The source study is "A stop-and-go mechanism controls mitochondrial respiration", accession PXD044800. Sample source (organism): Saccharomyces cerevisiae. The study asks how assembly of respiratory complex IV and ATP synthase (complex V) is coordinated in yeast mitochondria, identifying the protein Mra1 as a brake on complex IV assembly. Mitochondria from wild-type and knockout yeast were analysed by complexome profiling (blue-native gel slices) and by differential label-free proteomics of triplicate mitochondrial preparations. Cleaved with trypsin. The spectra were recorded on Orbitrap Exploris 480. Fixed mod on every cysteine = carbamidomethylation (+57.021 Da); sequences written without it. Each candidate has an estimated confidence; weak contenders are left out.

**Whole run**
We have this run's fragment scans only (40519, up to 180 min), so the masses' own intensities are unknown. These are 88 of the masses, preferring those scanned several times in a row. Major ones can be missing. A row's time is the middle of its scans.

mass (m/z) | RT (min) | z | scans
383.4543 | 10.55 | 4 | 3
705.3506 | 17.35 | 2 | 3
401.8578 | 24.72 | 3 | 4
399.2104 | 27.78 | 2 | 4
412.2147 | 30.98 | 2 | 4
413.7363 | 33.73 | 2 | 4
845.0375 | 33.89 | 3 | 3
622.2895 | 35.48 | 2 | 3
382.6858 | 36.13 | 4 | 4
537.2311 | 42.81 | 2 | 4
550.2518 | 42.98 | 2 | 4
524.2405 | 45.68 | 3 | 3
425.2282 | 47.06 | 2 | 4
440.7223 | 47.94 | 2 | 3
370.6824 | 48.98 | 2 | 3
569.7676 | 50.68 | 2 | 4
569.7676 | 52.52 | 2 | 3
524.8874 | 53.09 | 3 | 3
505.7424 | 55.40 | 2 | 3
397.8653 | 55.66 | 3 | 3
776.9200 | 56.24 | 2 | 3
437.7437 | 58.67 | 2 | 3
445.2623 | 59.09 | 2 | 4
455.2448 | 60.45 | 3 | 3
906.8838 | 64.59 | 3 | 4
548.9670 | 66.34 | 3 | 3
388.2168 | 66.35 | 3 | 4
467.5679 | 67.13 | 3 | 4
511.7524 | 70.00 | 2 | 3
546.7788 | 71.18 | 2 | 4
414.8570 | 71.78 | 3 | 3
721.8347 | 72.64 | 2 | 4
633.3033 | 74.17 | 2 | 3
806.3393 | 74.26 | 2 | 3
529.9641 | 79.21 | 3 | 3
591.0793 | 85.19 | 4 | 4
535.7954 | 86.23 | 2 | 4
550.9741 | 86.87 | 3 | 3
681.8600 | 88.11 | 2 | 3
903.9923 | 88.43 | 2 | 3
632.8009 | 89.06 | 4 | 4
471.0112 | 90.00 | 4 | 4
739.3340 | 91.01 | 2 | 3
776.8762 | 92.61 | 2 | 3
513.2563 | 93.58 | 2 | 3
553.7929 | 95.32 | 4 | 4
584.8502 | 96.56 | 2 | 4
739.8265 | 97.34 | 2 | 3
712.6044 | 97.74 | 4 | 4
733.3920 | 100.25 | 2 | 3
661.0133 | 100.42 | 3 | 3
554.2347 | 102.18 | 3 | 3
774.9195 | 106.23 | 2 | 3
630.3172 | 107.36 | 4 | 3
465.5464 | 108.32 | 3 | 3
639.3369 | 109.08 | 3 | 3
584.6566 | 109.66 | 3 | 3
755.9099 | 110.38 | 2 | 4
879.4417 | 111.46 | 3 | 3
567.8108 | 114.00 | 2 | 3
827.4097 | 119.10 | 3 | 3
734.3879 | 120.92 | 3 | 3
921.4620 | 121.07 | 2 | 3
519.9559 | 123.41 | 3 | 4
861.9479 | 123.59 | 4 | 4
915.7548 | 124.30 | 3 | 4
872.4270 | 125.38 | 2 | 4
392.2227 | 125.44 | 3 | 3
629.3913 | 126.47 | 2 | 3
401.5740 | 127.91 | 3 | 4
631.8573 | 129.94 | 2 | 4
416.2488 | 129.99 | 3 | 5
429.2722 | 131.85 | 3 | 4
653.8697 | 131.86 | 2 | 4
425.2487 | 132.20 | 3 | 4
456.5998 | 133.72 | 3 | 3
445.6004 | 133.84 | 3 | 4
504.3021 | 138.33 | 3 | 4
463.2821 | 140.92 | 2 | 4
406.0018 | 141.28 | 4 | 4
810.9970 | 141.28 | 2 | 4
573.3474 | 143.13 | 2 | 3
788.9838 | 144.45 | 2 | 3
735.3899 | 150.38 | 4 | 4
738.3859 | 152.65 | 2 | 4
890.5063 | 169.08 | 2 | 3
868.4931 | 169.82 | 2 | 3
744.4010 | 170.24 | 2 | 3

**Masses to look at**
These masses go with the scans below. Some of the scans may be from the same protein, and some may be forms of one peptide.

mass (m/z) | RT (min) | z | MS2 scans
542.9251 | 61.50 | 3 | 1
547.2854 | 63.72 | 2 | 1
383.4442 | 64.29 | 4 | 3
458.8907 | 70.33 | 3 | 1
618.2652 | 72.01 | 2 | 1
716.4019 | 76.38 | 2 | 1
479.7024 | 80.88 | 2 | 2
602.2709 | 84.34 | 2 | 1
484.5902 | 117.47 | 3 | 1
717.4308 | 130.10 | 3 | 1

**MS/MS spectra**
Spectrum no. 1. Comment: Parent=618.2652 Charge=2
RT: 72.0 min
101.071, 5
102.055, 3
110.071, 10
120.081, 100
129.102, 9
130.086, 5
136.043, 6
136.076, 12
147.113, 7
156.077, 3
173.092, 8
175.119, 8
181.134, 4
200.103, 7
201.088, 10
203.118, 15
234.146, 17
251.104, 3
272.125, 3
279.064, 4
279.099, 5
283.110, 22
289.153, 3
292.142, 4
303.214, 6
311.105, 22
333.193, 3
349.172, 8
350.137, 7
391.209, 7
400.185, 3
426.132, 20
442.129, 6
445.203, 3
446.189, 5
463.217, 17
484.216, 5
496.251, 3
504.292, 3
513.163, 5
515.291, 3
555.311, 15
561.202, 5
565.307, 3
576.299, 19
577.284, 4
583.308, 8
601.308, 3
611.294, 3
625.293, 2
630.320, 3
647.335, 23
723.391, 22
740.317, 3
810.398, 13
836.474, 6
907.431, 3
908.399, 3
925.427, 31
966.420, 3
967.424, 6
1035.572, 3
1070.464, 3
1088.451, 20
Suggested sequence: FM[Dioxidation]DYALNDSK (fairly confident, 90%)
From: Alanine--glyoxylate aminotransferase 1 (AGX1, P43567)
Marked peaks:
101.071, 5 ?
102.055, 3 ?
110.071, 10 ?
120.081, 100 F immonium
129.102, 9 y1-H2O
130.086, 5 y1-NH3
136.043, 6 ?
136.076, 12 Y immonium
147.113, 7 y1
156.077, 3 ?
173.092, 8 ?
175.119, 8 ?
181.134, 4 ?
200.103, 7 ?
201.088, 10 ?
203.118, 15 ?
234.146, 17 y2
251.104, 3 int(DY-CO)
272.125, 3 ?
279.064, 4 int(M[Dioxidation]D)
279.099, 5 int(DY)
283.110, 22 a2
289.153, 3 ?
292.142, 4 ?
303.214, 6 ?
311.105, 22 b2
333.193, 3 ?
349.172, 8 y3
350.137, 7 int(DYA)
391.209, 7 ?
400.185, 3 ?
426.132, 20 b3
442.129, 6 int(M[Dioxidation]DY)
445.203, 3 y4-H2O
446.189, 5 y4-NH3
463.217, 17 y4
484.216, 5 ?
496.251, 3 ?
504.292, 3 ?
513.163, 5 int(M[Dioxidation]DYA)
515.291, 3 ?
555.311, 15 ?
561.202, 5 ?
565.307, 3 ?
576.299, 19 y5
577.284, 4 ?
583.308, 8 ?
601.308, 3 ?
611.294, 3 ?
625.293, 2 ?
630.320, 3 ?
647.335, 23 y6
723.391, 22 ?
740.317, 3 ?
810.398, 13 y7
836.474, 6 ?
907.431, 3 ?
908.399, 3 y8-NH3
925.427, 31 y8
966.420, 3 ?
967.424, 6 ?
1035.572, 3 ?
1070.464, 3 ?
1088.451, 20 y9

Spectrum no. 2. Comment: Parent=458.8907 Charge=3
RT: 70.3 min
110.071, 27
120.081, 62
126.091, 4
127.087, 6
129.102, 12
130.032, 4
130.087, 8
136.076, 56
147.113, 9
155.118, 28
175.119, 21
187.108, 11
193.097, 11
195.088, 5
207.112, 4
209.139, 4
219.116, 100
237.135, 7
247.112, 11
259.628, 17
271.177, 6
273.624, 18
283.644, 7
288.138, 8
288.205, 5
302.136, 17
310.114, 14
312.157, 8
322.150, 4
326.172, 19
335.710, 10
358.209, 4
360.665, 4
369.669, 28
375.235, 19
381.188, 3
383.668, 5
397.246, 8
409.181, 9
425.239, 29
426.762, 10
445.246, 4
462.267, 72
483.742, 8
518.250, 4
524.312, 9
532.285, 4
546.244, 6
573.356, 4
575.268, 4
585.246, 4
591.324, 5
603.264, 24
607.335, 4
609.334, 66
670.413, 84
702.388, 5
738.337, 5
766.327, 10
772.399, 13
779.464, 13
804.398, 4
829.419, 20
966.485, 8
Suggested sequence: N[Deamidated]GHVHGYFSSLR (fairly confident, 95%)
From: Alanine--glyoxylate aminotransferase 1 (AGX1, P43567)
Marked peaks:
110.071, 27 H immonium
120.081, 62 F immonium
126.091, 4 ?
127.087, 6 ?
129.102, 12 ?
130.032, 4 ?
130.087, 8 ?
136.076, 56 Y immonium
147.113, 9 ?
155.118, 28 ?
175.119, 21 y1
187.108, 11 ?
193.097, 11 ?
195.088, 5 int(GH)
207.112, 4 ?
209.139, 4 int(HV-CO)
219.116, 100 ?
237.135, 7 int(HV)
247.112, 11 ?
259.628, 17 ?
271.177, 6 y2-NH3
273.624, 18 b5(2+)
283.644, 7 ?
288.138, 8 ?
288.205, 5 y2
302.136, 17 b6(2+)
310.114, 14 b3
312.157, 8 ?
322.150, 4 ?
326.172, 19 ?
335.710, 10 ?
358.209, 4 y3-NH3
360.665, 4 ?
369.669, 28 ?
375.235, 19 y3
381.188, 3 a4
383.668, 5 b7(2+)
397.246, 8 ?
409.181, 9 b4
425.239, 29 ?
426.762, 10 ?
445.246, 4 y4-NH3
462.267, 72 y4
483.742, 8 y8(2+)
518.250, 4 a5
524.312, 9 ?
532.285, 4 ?
546.244, 6 b5
573.356, 4 ?
575.268, 4 a6
585.246, 4 b6-H2O
591.324, 5 y5-H2O
603.264, 24 b6
607.335, 4 ?
609.334, 66 y5
670.413, 84 ?
702.388, 5 ?
738.337, 5 a7
766.327, 10 b7
772.399, 13 y6
779.464, 13 ?
804.398, 4 ?
829.419, 20 y7
966.485, 8 y8

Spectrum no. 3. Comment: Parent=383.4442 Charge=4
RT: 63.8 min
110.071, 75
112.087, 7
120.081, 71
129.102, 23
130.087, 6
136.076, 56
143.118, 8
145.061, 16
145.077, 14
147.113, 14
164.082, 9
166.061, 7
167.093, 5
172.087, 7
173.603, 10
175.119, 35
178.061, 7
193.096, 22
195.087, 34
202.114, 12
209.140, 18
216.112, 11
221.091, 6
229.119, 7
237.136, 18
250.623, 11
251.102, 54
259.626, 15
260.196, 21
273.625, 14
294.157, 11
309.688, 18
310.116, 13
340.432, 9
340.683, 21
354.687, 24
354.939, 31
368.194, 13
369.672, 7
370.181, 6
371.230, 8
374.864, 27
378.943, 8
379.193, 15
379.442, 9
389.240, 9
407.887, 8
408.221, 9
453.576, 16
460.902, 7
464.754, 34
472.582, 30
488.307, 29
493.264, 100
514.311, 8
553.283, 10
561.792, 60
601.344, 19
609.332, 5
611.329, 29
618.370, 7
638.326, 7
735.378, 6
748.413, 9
Compared with scan 2, the neutral mass is about 156.10 Da heavier. Shared peaks include that scan's b3, b5(2+) and y1. Moved by the same mass, divided by the ion's charge: scan 2's y4 to 618.370 (y5 here), y8(2+) to 561.792 (y9(2+) here).
Suggested sequence: N[Deamidated]GHVHGYFSSLRR (fairly confident, 95%)
From: Alanine--glyoxylate aminotransferase 1 (AGX1, P43567)
Marked peaks:
110.071, 75 H immonium
112.087, 7 R-NH3 immonium
120.081, 71 F immonium
129.102, 23 ?
130.087, 6 ?
136.076, 56 Y immonium
143.118, 8 ?
145.061, 16 a2
145.077, 14 ?
147.113, 14 ?
164.082, 9 ?
166.061, 7 ?
167.093, 5 int(GH-CO)
172.087, 7 ?
173.603, 10 ?
175.119, 35 y1
178.061, 7 ?
193.096, 22 int(GY-CO)
195.087, 34 int(GH)
202.114, 12 ?
209.140, 18 int(HV-CO)
216.112, 11 ?
221.091, 6 int(GY)
229.119, 7 ?
237.136, 18 int(HV)
250.623, 11 ?
251.102, 54 ?
259.626, 15 ?
260.196, 21 ?
273.625, 14 b5(2+)
294.157, 11 int(GHV)
309.688, 18 y5(2+)
310.116, 13 b3
340.432, 9 y11(4+)
340.683, 21 ?
354.687, 24 y12(4+)
354.939, 31 y12(4+) isotope
368.194, 13 ?
369.672, 7 ?
370.181, 6 ?
371.230, 8 ?
374.864, 27 y9(3+)
378.943, 8 precursor-H2O(4+)
379.193, 15 precursor-NH3(4+)
379.442, 9 precursor-NH3(4+) isotope
389.240, 9 ?
407.887, 8 y10(3+)
408.221, 9 y10(3+) isotope
453.576, 16 y11(3+)
460.902, 7 ?
464.754, 34 y7(2+)
472.582, 30 y12(3+)
488.307, 29 ?
493.264, 100 y8(2+)
514.311, 8 y4-NH3
553.283, 10 y9-NH3(2+)
561.792, 60 y9(2+)
601.344, 19 y5-NH3
609.332, 5 ?
611.329, 29 y10(2+)
618.370, 7 y5
638.326, 7 ?
735.378, 6 ?
748.413, 9 y6-NH3

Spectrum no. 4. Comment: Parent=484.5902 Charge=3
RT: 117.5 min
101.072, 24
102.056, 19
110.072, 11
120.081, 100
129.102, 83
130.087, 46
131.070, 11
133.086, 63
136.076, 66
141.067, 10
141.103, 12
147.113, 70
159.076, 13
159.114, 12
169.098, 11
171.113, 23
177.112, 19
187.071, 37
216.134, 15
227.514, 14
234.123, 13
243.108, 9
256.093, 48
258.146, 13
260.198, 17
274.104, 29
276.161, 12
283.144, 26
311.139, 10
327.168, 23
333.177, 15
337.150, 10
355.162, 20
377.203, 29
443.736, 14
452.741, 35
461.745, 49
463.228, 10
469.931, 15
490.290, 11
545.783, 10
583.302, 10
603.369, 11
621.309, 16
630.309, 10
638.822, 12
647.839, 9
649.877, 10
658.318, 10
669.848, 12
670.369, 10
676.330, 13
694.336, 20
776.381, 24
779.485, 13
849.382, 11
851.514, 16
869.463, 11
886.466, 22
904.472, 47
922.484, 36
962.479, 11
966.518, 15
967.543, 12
Suggested sequence: IGESVPLELITEK with an aluminium ion in place of three protons (+23.958 Da); the site is not settled (fairly confident, 90%)
From: Alanine--glyoxylate aminotransferase 1 (AGX1, P43567)
Marked peaks:
101.072, 24 ?
102.056, 19 E immonium
110.072, 11 ?
120.081, 100 ?
129.102, 83 y1-H2O
130.087, 46 y1-NH3
131.070, 11 ?
133.086, 63 ?
136.076, 66 ?
141.067, 10 ?
141.103, 12 ?
147.113, 70 y1
159.076, 13 ?
159.114, 12 ?
169.098, 11 ?
171.113, 23 b2
177.112, 19 ?
187.071, 37 ?
216.134, 15 ?
227.514, 14 ?
234.123, 13 ?
243.108, 9 ?
256.093, 48 ?
258.146, 13 y2-H2O
260.198, 17 ?
274.104, 29 ?
276.161, 12 ?
283.144, 26 ?
311.139, 10 ?
327.168, 23 ?
333.177, 15 ?
337.150, 10 ?
355.162, 20 ?
377.203, 29 y3
443.736, 14 ?
452.741, 35 ?
461.745, 49 ?
463.228, 10 ?
469.931, 15 ?
490.290, 11 y4
545.783, 10 ?
583.302, 10 b6
603.369, 11 y5
621.309, 16 ?
630.309, 10 ?
638.822, 12 ?
647.839, 9 ?
649.877, 10 ?
658.318, 10 ?
669.848, 12 y12(2+)
670.369, 10 ?
676.330, 13 ?
694.336, 20 ?
776.381, 24 ?
779.485, 13 ?
849.382, 11 b8
851.514, 16 ?
869.463, 11 y7
886.466, 22 ?
904.472, 47 ?
922.484, 36 ?
962.479, 11 b9
966.518, 15 y8
967.543, 12 ?

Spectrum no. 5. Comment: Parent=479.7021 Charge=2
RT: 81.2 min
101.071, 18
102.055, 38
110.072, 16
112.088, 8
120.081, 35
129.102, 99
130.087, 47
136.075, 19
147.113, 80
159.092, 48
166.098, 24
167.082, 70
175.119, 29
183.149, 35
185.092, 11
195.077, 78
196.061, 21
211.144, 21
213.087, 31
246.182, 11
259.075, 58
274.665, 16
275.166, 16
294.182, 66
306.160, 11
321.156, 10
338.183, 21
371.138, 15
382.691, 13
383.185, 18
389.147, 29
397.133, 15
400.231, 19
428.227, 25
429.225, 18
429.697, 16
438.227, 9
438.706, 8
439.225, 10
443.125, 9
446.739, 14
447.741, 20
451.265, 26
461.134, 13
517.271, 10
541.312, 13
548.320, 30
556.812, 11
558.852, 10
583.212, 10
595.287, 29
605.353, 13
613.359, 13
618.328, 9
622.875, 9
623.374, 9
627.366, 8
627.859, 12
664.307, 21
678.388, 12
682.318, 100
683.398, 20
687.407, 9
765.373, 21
Suggested sequence: EM[Oxidation]SDWFK (confident, 98%)
From: Alanine--glyoxylate aminotransferase 1 (AGX1, P43567)
Marked peaks:
101.071, 18 ?
102.055, 38 a1
110.072, 16 ?
112.088, 8 ?
120.081, 35 F immonium
129.102, 99 y1-H2O
130.087, 47 y1-NH3
136.075, 19 ?
147.113, 80 y1
159.092, 48 W immonium
166.098, 24 ?
167.082, 70 ?
175.119, 29 ?
183.149, 35 ?
185.092, 11 ?
195.077, 78 ?
196.061, 21 ?
211.144, 21 ?
213.087, 31 b2-CH4SO
246.182, 11 ?
259.075, 58 b2-H2O
274.665, 16 ?
275.166, 16 ?
294.182, 66 y2
306.160, 11 ?
321.156, 10 ?
338.183, 21 ?
371.138, 15 ?
382.691, 13 ?
383.185, 18 ?
389.147, 29 int(SDW)
397.133, 15 ?
400.231, 19 ?
428.227, 25 ?
429.225, 18 ?
429.697, 16 ?
438.227, 9 ?
438.706, 8 ?
439.225, 10 ?
443.125, 9 ?
446.739, 14 ?
447.741, 20 ?
451.265, 26 ?
461.134, 13 b4-H2O
517.271, 10 ?
541.312, 13 ?
548.320, 30 ?
556.812, 11 ?
558.852, 10 ?
583.212, 10 ?
595.287, 29 y4
605.353, 13 ?
613.359, 13 ?
618.328, 9 ?
622.875, 9 ?
623.374, 9 ?
627.366, 8 ?
627.859, 12 ?
664.307, 21 y5-H2O
678.388, 12 ?
682.318, 100 y5
683.398, 20 ?
687.407, 9 ?
765.373, 21 ?
Probable co-eluting peptide: DRGVLQEIRPAKPLYR, 4+, precursor 478.53. Ions: y1 175.119, y2 338.183, b4 428.227, y3 451.265, b5 541.312, y4 548.320

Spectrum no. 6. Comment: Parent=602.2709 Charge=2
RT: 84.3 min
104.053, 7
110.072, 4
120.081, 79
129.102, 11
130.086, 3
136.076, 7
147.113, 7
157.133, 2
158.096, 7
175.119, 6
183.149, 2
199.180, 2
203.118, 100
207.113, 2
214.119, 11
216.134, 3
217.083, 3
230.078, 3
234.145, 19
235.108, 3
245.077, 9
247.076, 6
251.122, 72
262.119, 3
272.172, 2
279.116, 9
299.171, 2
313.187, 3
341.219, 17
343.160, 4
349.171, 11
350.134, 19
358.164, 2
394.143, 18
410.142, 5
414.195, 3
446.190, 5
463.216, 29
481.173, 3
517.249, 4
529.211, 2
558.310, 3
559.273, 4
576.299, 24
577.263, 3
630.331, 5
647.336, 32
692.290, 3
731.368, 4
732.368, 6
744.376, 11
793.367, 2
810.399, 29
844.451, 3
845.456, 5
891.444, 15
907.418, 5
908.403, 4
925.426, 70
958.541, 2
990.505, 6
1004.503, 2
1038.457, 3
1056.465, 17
Compared with scan 1, this peptide measures about 31.99 Da lighter. Recurring here: that scan's y1, y2, y3, y4, y5, y6, y7 and y8. Shifted by that mass: scan 1's b2 to 279.116, b3 to 394.143, y9 to 1056.465.
Suggested sequence: FMDYALNDSK (confident, 99%)
From: Alanine--glyoxylate aminotransferase 1 (AGX1, P43567)
Marked peaks:
104.053, 7 M immonium
110.072, 4 ?
120.081, 79 F immonium
129.102, 11 y1-H2O
130.086, 3 y1-NH3
136.076, 7 Y immonium
147.113, 7 y1
157.133, 2 ?
158.096, 7 ?
175.119, 6 ?
183.149, 2 ?
199.180, 2 ?
203.118, 100 ?
207.113, 2 int(YA-CO)
214.119, 11 ?
216.134, 3 y2-H2O
217.083, 3 ?
230.078, 3 int(ND)
234.145, 19 y2
235.108, 3 int(YA)
245.077, 9 ?
247.076, 6 int(MD)
251.122, 72 a2
262.119, 3 ?
272.172, 2 ?
279.116, 9 b2
299.171, 2 int(ALN)
313.187, 3 ?
341.219, 17 ?
343.160, 4 int(LND)
349.171, 11 y3
350.134, 19 int(DYA)
358.164, 2 ?
394.143, 18 b3
410.142, 5 ?
414.195, 3 int(ALND)
446.190, 5 y4-NH3
463.216, 29 y4
481.173, 3 int(MDYA)
517.249, 4 ?
529.211, 2 ?
558.310, 3 ?
559.273, 4 y5-NH3
576.299, 24 y5
577.263, 3 ?
630.331, 5 ?
647.336, 32 y6
692.290, 3 ?
731.368, 4 ?
732.368, 6 ?
744.376, 11 ?
793.367, 2 y7-NH3
810.399, 29 y7
844.451, 3 ?
845.456, 5 ?
891.444, 15 ?
907.418, 5 y8-H2O
908.403, 4 y8-NH3
925.426, 70 y8
958.541, 2 ?
990.505, 6 ?
1004.503, 2 ?
1038.457, 3 y9-H2O
1056.465, 17 y9

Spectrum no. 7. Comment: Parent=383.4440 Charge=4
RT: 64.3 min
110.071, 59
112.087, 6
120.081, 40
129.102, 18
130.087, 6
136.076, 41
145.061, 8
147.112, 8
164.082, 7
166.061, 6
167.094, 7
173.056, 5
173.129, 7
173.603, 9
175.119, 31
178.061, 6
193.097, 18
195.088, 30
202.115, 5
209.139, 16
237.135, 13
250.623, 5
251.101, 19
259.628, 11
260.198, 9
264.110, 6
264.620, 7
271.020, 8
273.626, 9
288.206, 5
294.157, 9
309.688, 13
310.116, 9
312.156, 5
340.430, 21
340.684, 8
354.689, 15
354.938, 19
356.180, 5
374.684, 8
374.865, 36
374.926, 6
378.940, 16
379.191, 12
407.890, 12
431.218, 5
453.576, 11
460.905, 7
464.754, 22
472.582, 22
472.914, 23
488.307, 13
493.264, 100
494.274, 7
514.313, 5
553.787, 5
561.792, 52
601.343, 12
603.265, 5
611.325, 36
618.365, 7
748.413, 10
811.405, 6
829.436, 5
Same precursor as scan 3. The peaks in common include scan 3's y9(2+), y9(3+), y10(2+), y10(3+), y11(3+), y11(4+), y12(3+) and y12(4+).
Suggested sequence: N[Deamidated]GHVHGYFSSLRR (fairly confident, 95%)
From: Alanine--glyoxylate aminotransferase 1 (AGX1, P43567)
Marked peaks:
110.071, 59 H immonium
112.087, 6 R-NH3 immonium
120.081, 40 F immonium
129.102, 18 ?
130.087, 6 ?
136.076, 41 Y immonium
145.061, 8 a2
147.112, 8 ?
164.082, 7 ?
166.061, 6 ?
167.094, 7 int(GH-CO)
173.056, 5 b2
173.129, 7 ?
173.603, 9 ?
175.119, 31 y1
178.061, 6 ?
193.097, 18 ?
195.088, 30 int(GH)
202.115, 5 ?
209.139, 16 int(HV-CO)
237.135, 13 int(HV)
250.623, 5 ?
251.101, 19 ?
259.628, 11 ?
260.198, 9 ?
264.110, 6 ?
264.620, 7 b5-H2O(2+)
271.020, 8 ?
273.626, 9 b5(2+)
288.206, 5 ?
294.157, 9 int(GHV)
309.688, 13 y5(2+)
310.116, 9 b3
312.156, 5 ?
340.430, 21 y11(4+)
340.684, 8 ?
354.689, 15 y12(4+)
354.938, 19 y12(4+) isotope
356.180, 5 ?
374.684, 8 ?
374.865, 36 y9(3+)
374.926, 6 ?
378.940, 16 precursor-H2O(4+)
379.191, 12 precursor-NH3(4+)
407.890, 12 y10(3+)
431.218, 5 int(GHVH)
453.576, 11 y11(3+)
460.905, 7 ?
464.754, 22 y7(2+)
472.582, 22 y12(3+)
472.914, 23 y12(3+) isotope
488.307, 13 ?
493.264, 100 y8(2+)
494.274, 7 ?
514.313, 5 y4-NH3
553.787, 5 ?
561.792, 52 y9(2+)
601.343, 12 y5-NH3
603.265, 5 b6
611.325, 36 y10(2+)
618.365, 7 y5
748.413, 10 y6-NH3
811.405, 6 ?
829.436, 5 ?

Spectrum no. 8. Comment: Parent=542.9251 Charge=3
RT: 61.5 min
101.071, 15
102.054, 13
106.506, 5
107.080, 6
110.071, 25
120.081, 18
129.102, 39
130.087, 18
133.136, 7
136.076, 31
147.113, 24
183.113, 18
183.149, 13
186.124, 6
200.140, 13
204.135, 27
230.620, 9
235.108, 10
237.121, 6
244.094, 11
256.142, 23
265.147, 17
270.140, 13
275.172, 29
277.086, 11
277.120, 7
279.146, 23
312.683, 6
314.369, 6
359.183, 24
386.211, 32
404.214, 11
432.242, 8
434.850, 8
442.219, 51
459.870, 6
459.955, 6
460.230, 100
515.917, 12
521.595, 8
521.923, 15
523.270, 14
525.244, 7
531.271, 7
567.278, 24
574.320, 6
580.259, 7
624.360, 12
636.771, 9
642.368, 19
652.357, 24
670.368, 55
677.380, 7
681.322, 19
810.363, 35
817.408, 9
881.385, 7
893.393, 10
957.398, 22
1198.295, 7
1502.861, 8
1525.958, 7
Suggested sequence: RW[Oxidation]TPIM[Oxidation]ENYEAGK (leaning, 75%)
From: Alanine--glyoxylate aminotransferase 1 (AGX1, P43567), if the peptide is right
Marked peaks:
101.071, 15 ?
102.054, 13 E immonium
106.506, 5 ?
107.080, 6 ?
110.071, 25 ?
120.081, 18 ?
129.102, 39 y1-H2O
130.087, 18 y1-NH3
133.136, 7 ?
136.076, 31 Y immonium
147.113, 24 y1
183.113, 18 ?
183.149, 13 ?
186.124, 6 y2-H2O
200.140, 13 ?
204.135, 27 y2
230.620, 9 b3(2+)
235.108, 10 ?
237.121, 6 ?
244.094, 11 int(EN)
256.142, 23 ?
265.147, 17 ?
270.140, 13 b4-H2O(2+)
275.172, 29 y3
277.086, 11 int(M[Oxidation]E)
277.120, 7 ?
279.146, 23 b4(2+)
312.683, 6 ?
314.369, 6 ?
359.183, 24 b2
386.211, 32 ?
404.214, 11 y4
432.242, 8 ?
434.850, 8 ?
442.219, 51 b3-H2O
459.870, 6 ?
459.955, 6 ?
460.230, 100 b3
515.917, 12 ?
521.595, 8 precursor-CH4SO(3+)
521.923, 15 ?
523.270, 14 ?
525.244, 7 ?
531.271, 7 ?
567.278, 24 y5
574.320, 6 ?
580.259, 7 ?
624.360, 12 ?
636.771, 9 ?
642.368, 19 ?
652.357, 24 b5-H2O
670.368, 55 b5
677.380, 7 ?
681.322, 19 y6
810.363, 35 y7
817.408, 9 b6
881.385, 7 ?
893.393, 10 ?
957.398, 22 y8
1198.295, 7 ?
1502.861, 8 ?
1525.958, 7 ?

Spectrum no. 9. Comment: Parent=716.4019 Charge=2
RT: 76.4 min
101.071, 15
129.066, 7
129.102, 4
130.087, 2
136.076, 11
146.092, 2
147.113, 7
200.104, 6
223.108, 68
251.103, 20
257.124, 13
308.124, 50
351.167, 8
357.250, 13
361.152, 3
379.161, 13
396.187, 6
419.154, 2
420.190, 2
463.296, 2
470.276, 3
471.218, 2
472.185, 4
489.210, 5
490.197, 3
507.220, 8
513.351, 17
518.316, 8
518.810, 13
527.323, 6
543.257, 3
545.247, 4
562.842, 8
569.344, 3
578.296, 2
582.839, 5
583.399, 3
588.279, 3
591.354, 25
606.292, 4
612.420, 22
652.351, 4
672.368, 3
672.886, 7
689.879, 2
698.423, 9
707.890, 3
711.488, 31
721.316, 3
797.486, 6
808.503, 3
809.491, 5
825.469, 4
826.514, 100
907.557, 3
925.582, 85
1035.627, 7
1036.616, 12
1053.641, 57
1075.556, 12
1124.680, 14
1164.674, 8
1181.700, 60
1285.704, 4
Suggested sequence: SYGAQVDVVRPLK (confident, 99%)
From: Alanine--glyoxylate aminotransferase 1 (AGX1, P43567)
Marked peaks:
101.071, 15 Q immonium
129.066, 7 int(GA)
129.102, 4 y1-H2O
130.087, 2 y1-NH3
136.076, 11 Y immonium
146.092, 2 ?
147.113, 7 y1
200.104, 6 int(AQ)
223.108, 68 a2
251.103, 20 b2
257.124, 13 int(GAQ)
308.124, 50 b3
351.167, 8 a4
357.250, 13 y3
361.152, 3 b4-H2O
379.161, 13 b4
396.187, 6 ?
419.154, 2 ?
420.190, 2 int(YGAQ)
463.296, 2 y8(2+)
470.276, 3 int(DVVR)
471.218, 2 ?
472.185, 4 ?
489.210, 5 b5-H2O
490.197, 3 b5-NH3
507.220, 8 b5
513.351, 17 y4
518.316, 8 y9-H2O(2+)
518.810, 13 y9-NH3(2+)
527.323, 6 y9(2+)
543.257, 3 ?
545.247, 4 ?
562.842, 8 y10(2+)
569.344, 3 ?
578.296, 2 b11-NH3(2+)
582.839, 5 y11-NH3(2+)
583.399, 3 ?
588.279, 3 b6-H2O
591.354, 25 y11(2+)
606.292, 4 b6
612.420, 22 y5
652.351, 4 ?
672.368, 3 ?
672.886, 7 y12(2+)
689.879, 2 ?
698.423, 9 ?
707.890, 3 precursor-NH3(2+)
711.488, 31 y6
721.316, 3 b7
797.486, 6 ?
808.503, 3 y7-H2O
809.491, 5 y7-NH3
825.469, 4 ?
826.514, 100 y7
907.557, 3 ?
925.582, 85 y8
1035.627, 7 y9-H2O
1036.616, 12 y9-NH3
1053.641, 57 y9
1075.556, 12 b10
1124.680, 14 y10
1164.674, 8 y11-NH3
1181.700, 60 y11
1285.704, 4 ?

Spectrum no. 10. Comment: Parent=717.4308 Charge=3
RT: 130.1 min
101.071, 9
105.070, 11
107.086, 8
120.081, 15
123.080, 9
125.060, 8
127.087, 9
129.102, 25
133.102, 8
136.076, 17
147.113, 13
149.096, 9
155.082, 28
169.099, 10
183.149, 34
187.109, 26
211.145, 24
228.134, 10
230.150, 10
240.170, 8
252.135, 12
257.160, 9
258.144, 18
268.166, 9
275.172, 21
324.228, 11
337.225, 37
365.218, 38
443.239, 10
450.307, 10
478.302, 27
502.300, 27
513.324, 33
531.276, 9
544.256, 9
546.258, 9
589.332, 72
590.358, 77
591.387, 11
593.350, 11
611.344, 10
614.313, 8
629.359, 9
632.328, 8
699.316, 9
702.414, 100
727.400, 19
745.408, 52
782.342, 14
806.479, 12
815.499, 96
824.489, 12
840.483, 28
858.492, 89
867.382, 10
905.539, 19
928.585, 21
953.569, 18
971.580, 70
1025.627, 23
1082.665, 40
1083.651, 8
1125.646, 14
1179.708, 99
Suggested sequence: TKSVDTLLIPGPIILSGAVQK (confident, 99%)
From: Alanine--glyoxylate aminotransferase 1 (AGX1, P43567)
Marked peaks:
101.071, 9 Q immonium
105.070, 11 ?
107.086, 8 ?
120.081, 15 ?
123.080, 9 ?
125.060, 8 ?
127.087, 9 int(PG-CO)
129.102, 25 y1-H2O
133.102, 8 ?
136.076, 17 ?
147.113, 13 y1
149.096, 9 ?
155.082, 28 int(PG)
169.099, 10 int(SV-H2O)
183.149, 34 int(IP-CO)
187.109, 26 int(SV)
211.145, 24 int(IP)
228.134, 10 int(VQ)
230.150, 10 b2
240.170, 8 ?
252.135, 12 int(PGP)
257.160, 9 y2-H2O
258.144, 18 y2-NH3
268.166, 9 int(IPG)
275.172, 21 y2
324.228, 11 int(LIP)
337.225, 37 ?
365.218, 38 int(IPGP)
443.239, 10 ?
450.307, 10 ?
478.302, 27 int(PGPII)
502.300, 27 y5
513.324, 33 y10(2+)
531.276, 9 b5
544.256, 9 ?
546.258, 9 ?
589.332, 72 y6
590.358, 77 y12(2+)
591.387, 11 int(PGPIIL)
593.350, 11 ?
611.344, 10 ?
614.313, 8 b6-H2O
629.359, 9 ?
632.328, 8 b6
699.316, 9 ?
702.414, 100 y7
727.400, 19 b7-H2O
745.408, 52 b7
782.342, 14 ?
806.479, 12 ?
815.499, 96 y8
824.489, 12 ?
840.483, 28 b8-H2O
858.492, 89 b8
867.382, 10 ?
905.539, 19 ?
928.585, 21 y9
953.569, 18 b9-H2O
971.580, 70 b9
1025.627, 23 y10
1082.665, 40 y11
1083.651, 8 ?
1125.646, 14 b11
1179.708, 99 y12

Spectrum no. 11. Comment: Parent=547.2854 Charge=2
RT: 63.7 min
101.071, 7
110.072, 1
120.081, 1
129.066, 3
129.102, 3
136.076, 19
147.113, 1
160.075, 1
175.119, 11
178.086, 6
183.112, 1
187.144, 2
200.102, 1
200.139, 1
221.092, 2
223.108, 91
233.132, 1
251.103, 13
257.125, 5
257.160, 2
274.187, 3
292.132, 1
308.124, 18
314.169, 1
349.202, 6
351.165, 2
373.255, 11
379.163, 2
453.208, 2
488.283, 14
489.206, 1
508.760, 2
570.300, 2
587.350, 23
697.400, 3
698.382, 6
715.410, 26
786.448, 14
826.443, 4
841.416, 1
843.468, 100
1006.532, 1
Relative to scan 9, this peptide measures about 338.23 Da lighter. Shared peaks include scan 9's b2, b3 and b4. Shifted by that mass: that scan's y4 to 175.119 (y1 here), y5 to 274.187 (y2 here), y6 to 373.255 (y3 here), y7 to 488.283 (y4 here), y8 to 587.350 (y5 here).
Suggested sequence: SYGAQVDVVR (confident, 99%)
From: Alanine--glyoxylate aminotransferase 1 (AGX1, P43567)
Marked peaks:
101.071, 7 Q immonium
110.072, 1 ?
120.081, 1 ?
129.066, 3 int(GA)
129.102, 3 ?
136.076, 19 Y immonium
147.113, 1 ?
160.075, 1 ?
175.119, 11 y1
178.086, 6 ?
183.112, 1 ?
187.144, 2 ?
200.102, 1 int(AQ)
200.139, 1 ?
221.092, 2 int(YG)
223.108, 91 a2
233.132, 1 ?
251.103, 13 b2
257.125, 5 int(GAQ)
257.160, 2 y2-NH3
274.187, 3 y2
292.132, 1 ?
308.124, 18 b3
314.169, 1 int(VDV)
349.202, 6 y6-H2O(2+)
351.165, 2 a4
373.255, 11 y3
379.163, 2 b4
453.208, 2 ?
488.283, 14 y4
489.206, 1 b5-H2O
508.760, 2 ?
570.300, 2 ?
587.350, 23 y5
697.400, 3 y6-H2O
698.382, 6 y6-NH3
715.410, 26 y6
786.448, 14 y7
826.443, 4 y8-NH3
841.416, 1 ?
843.468, 100 y8
1006.532, 1 y9

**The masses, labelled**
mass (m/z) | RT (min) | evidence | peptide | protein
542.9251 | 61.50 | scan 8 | RW[Oxidation]TPIM[Oxidation]ENYEAGK (uncertain) | AGX1, if the peptide is right
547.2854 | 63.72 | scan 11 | SYGAQVDVVR | AGX1
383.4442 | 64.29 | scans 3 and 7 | N[Deamidated]GHVHGYFSSLRR | AGX1
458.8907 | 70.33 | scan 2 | N[Deamidated]GHVHGYFSSLR | AGX1
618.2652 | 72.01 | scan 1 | FM[Dioxidation]DYALNDSK | AGX1
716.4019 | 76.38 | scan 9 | SYGAQVDVVRPLK | AGX1
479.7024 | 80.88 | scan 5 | EM[Oxidation]SDWFK | AGX1
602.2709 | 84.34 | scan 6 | FMDYALNDSK | AGX1
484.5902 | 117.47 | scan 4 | IGESVPLELITEK and an aluminium ion in place of three protons (+23.958 Da), position not fixed by the fragments | AGX1
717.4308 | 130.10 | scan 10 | TKSVDTLLIPGPIILSGAVQK | AGX1

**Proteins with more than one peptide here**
- Scans 1, 2, 3, 4, 5, 6, 7, 9, 10 and 11: 8 peptides of Alanine--glyoxylate aminotransferase 1 (AGX1, P43567). These scans cover residues 2-22, 107-132, 218-240 and 288-294 of its 385 residues. Scan 8 may belong here too.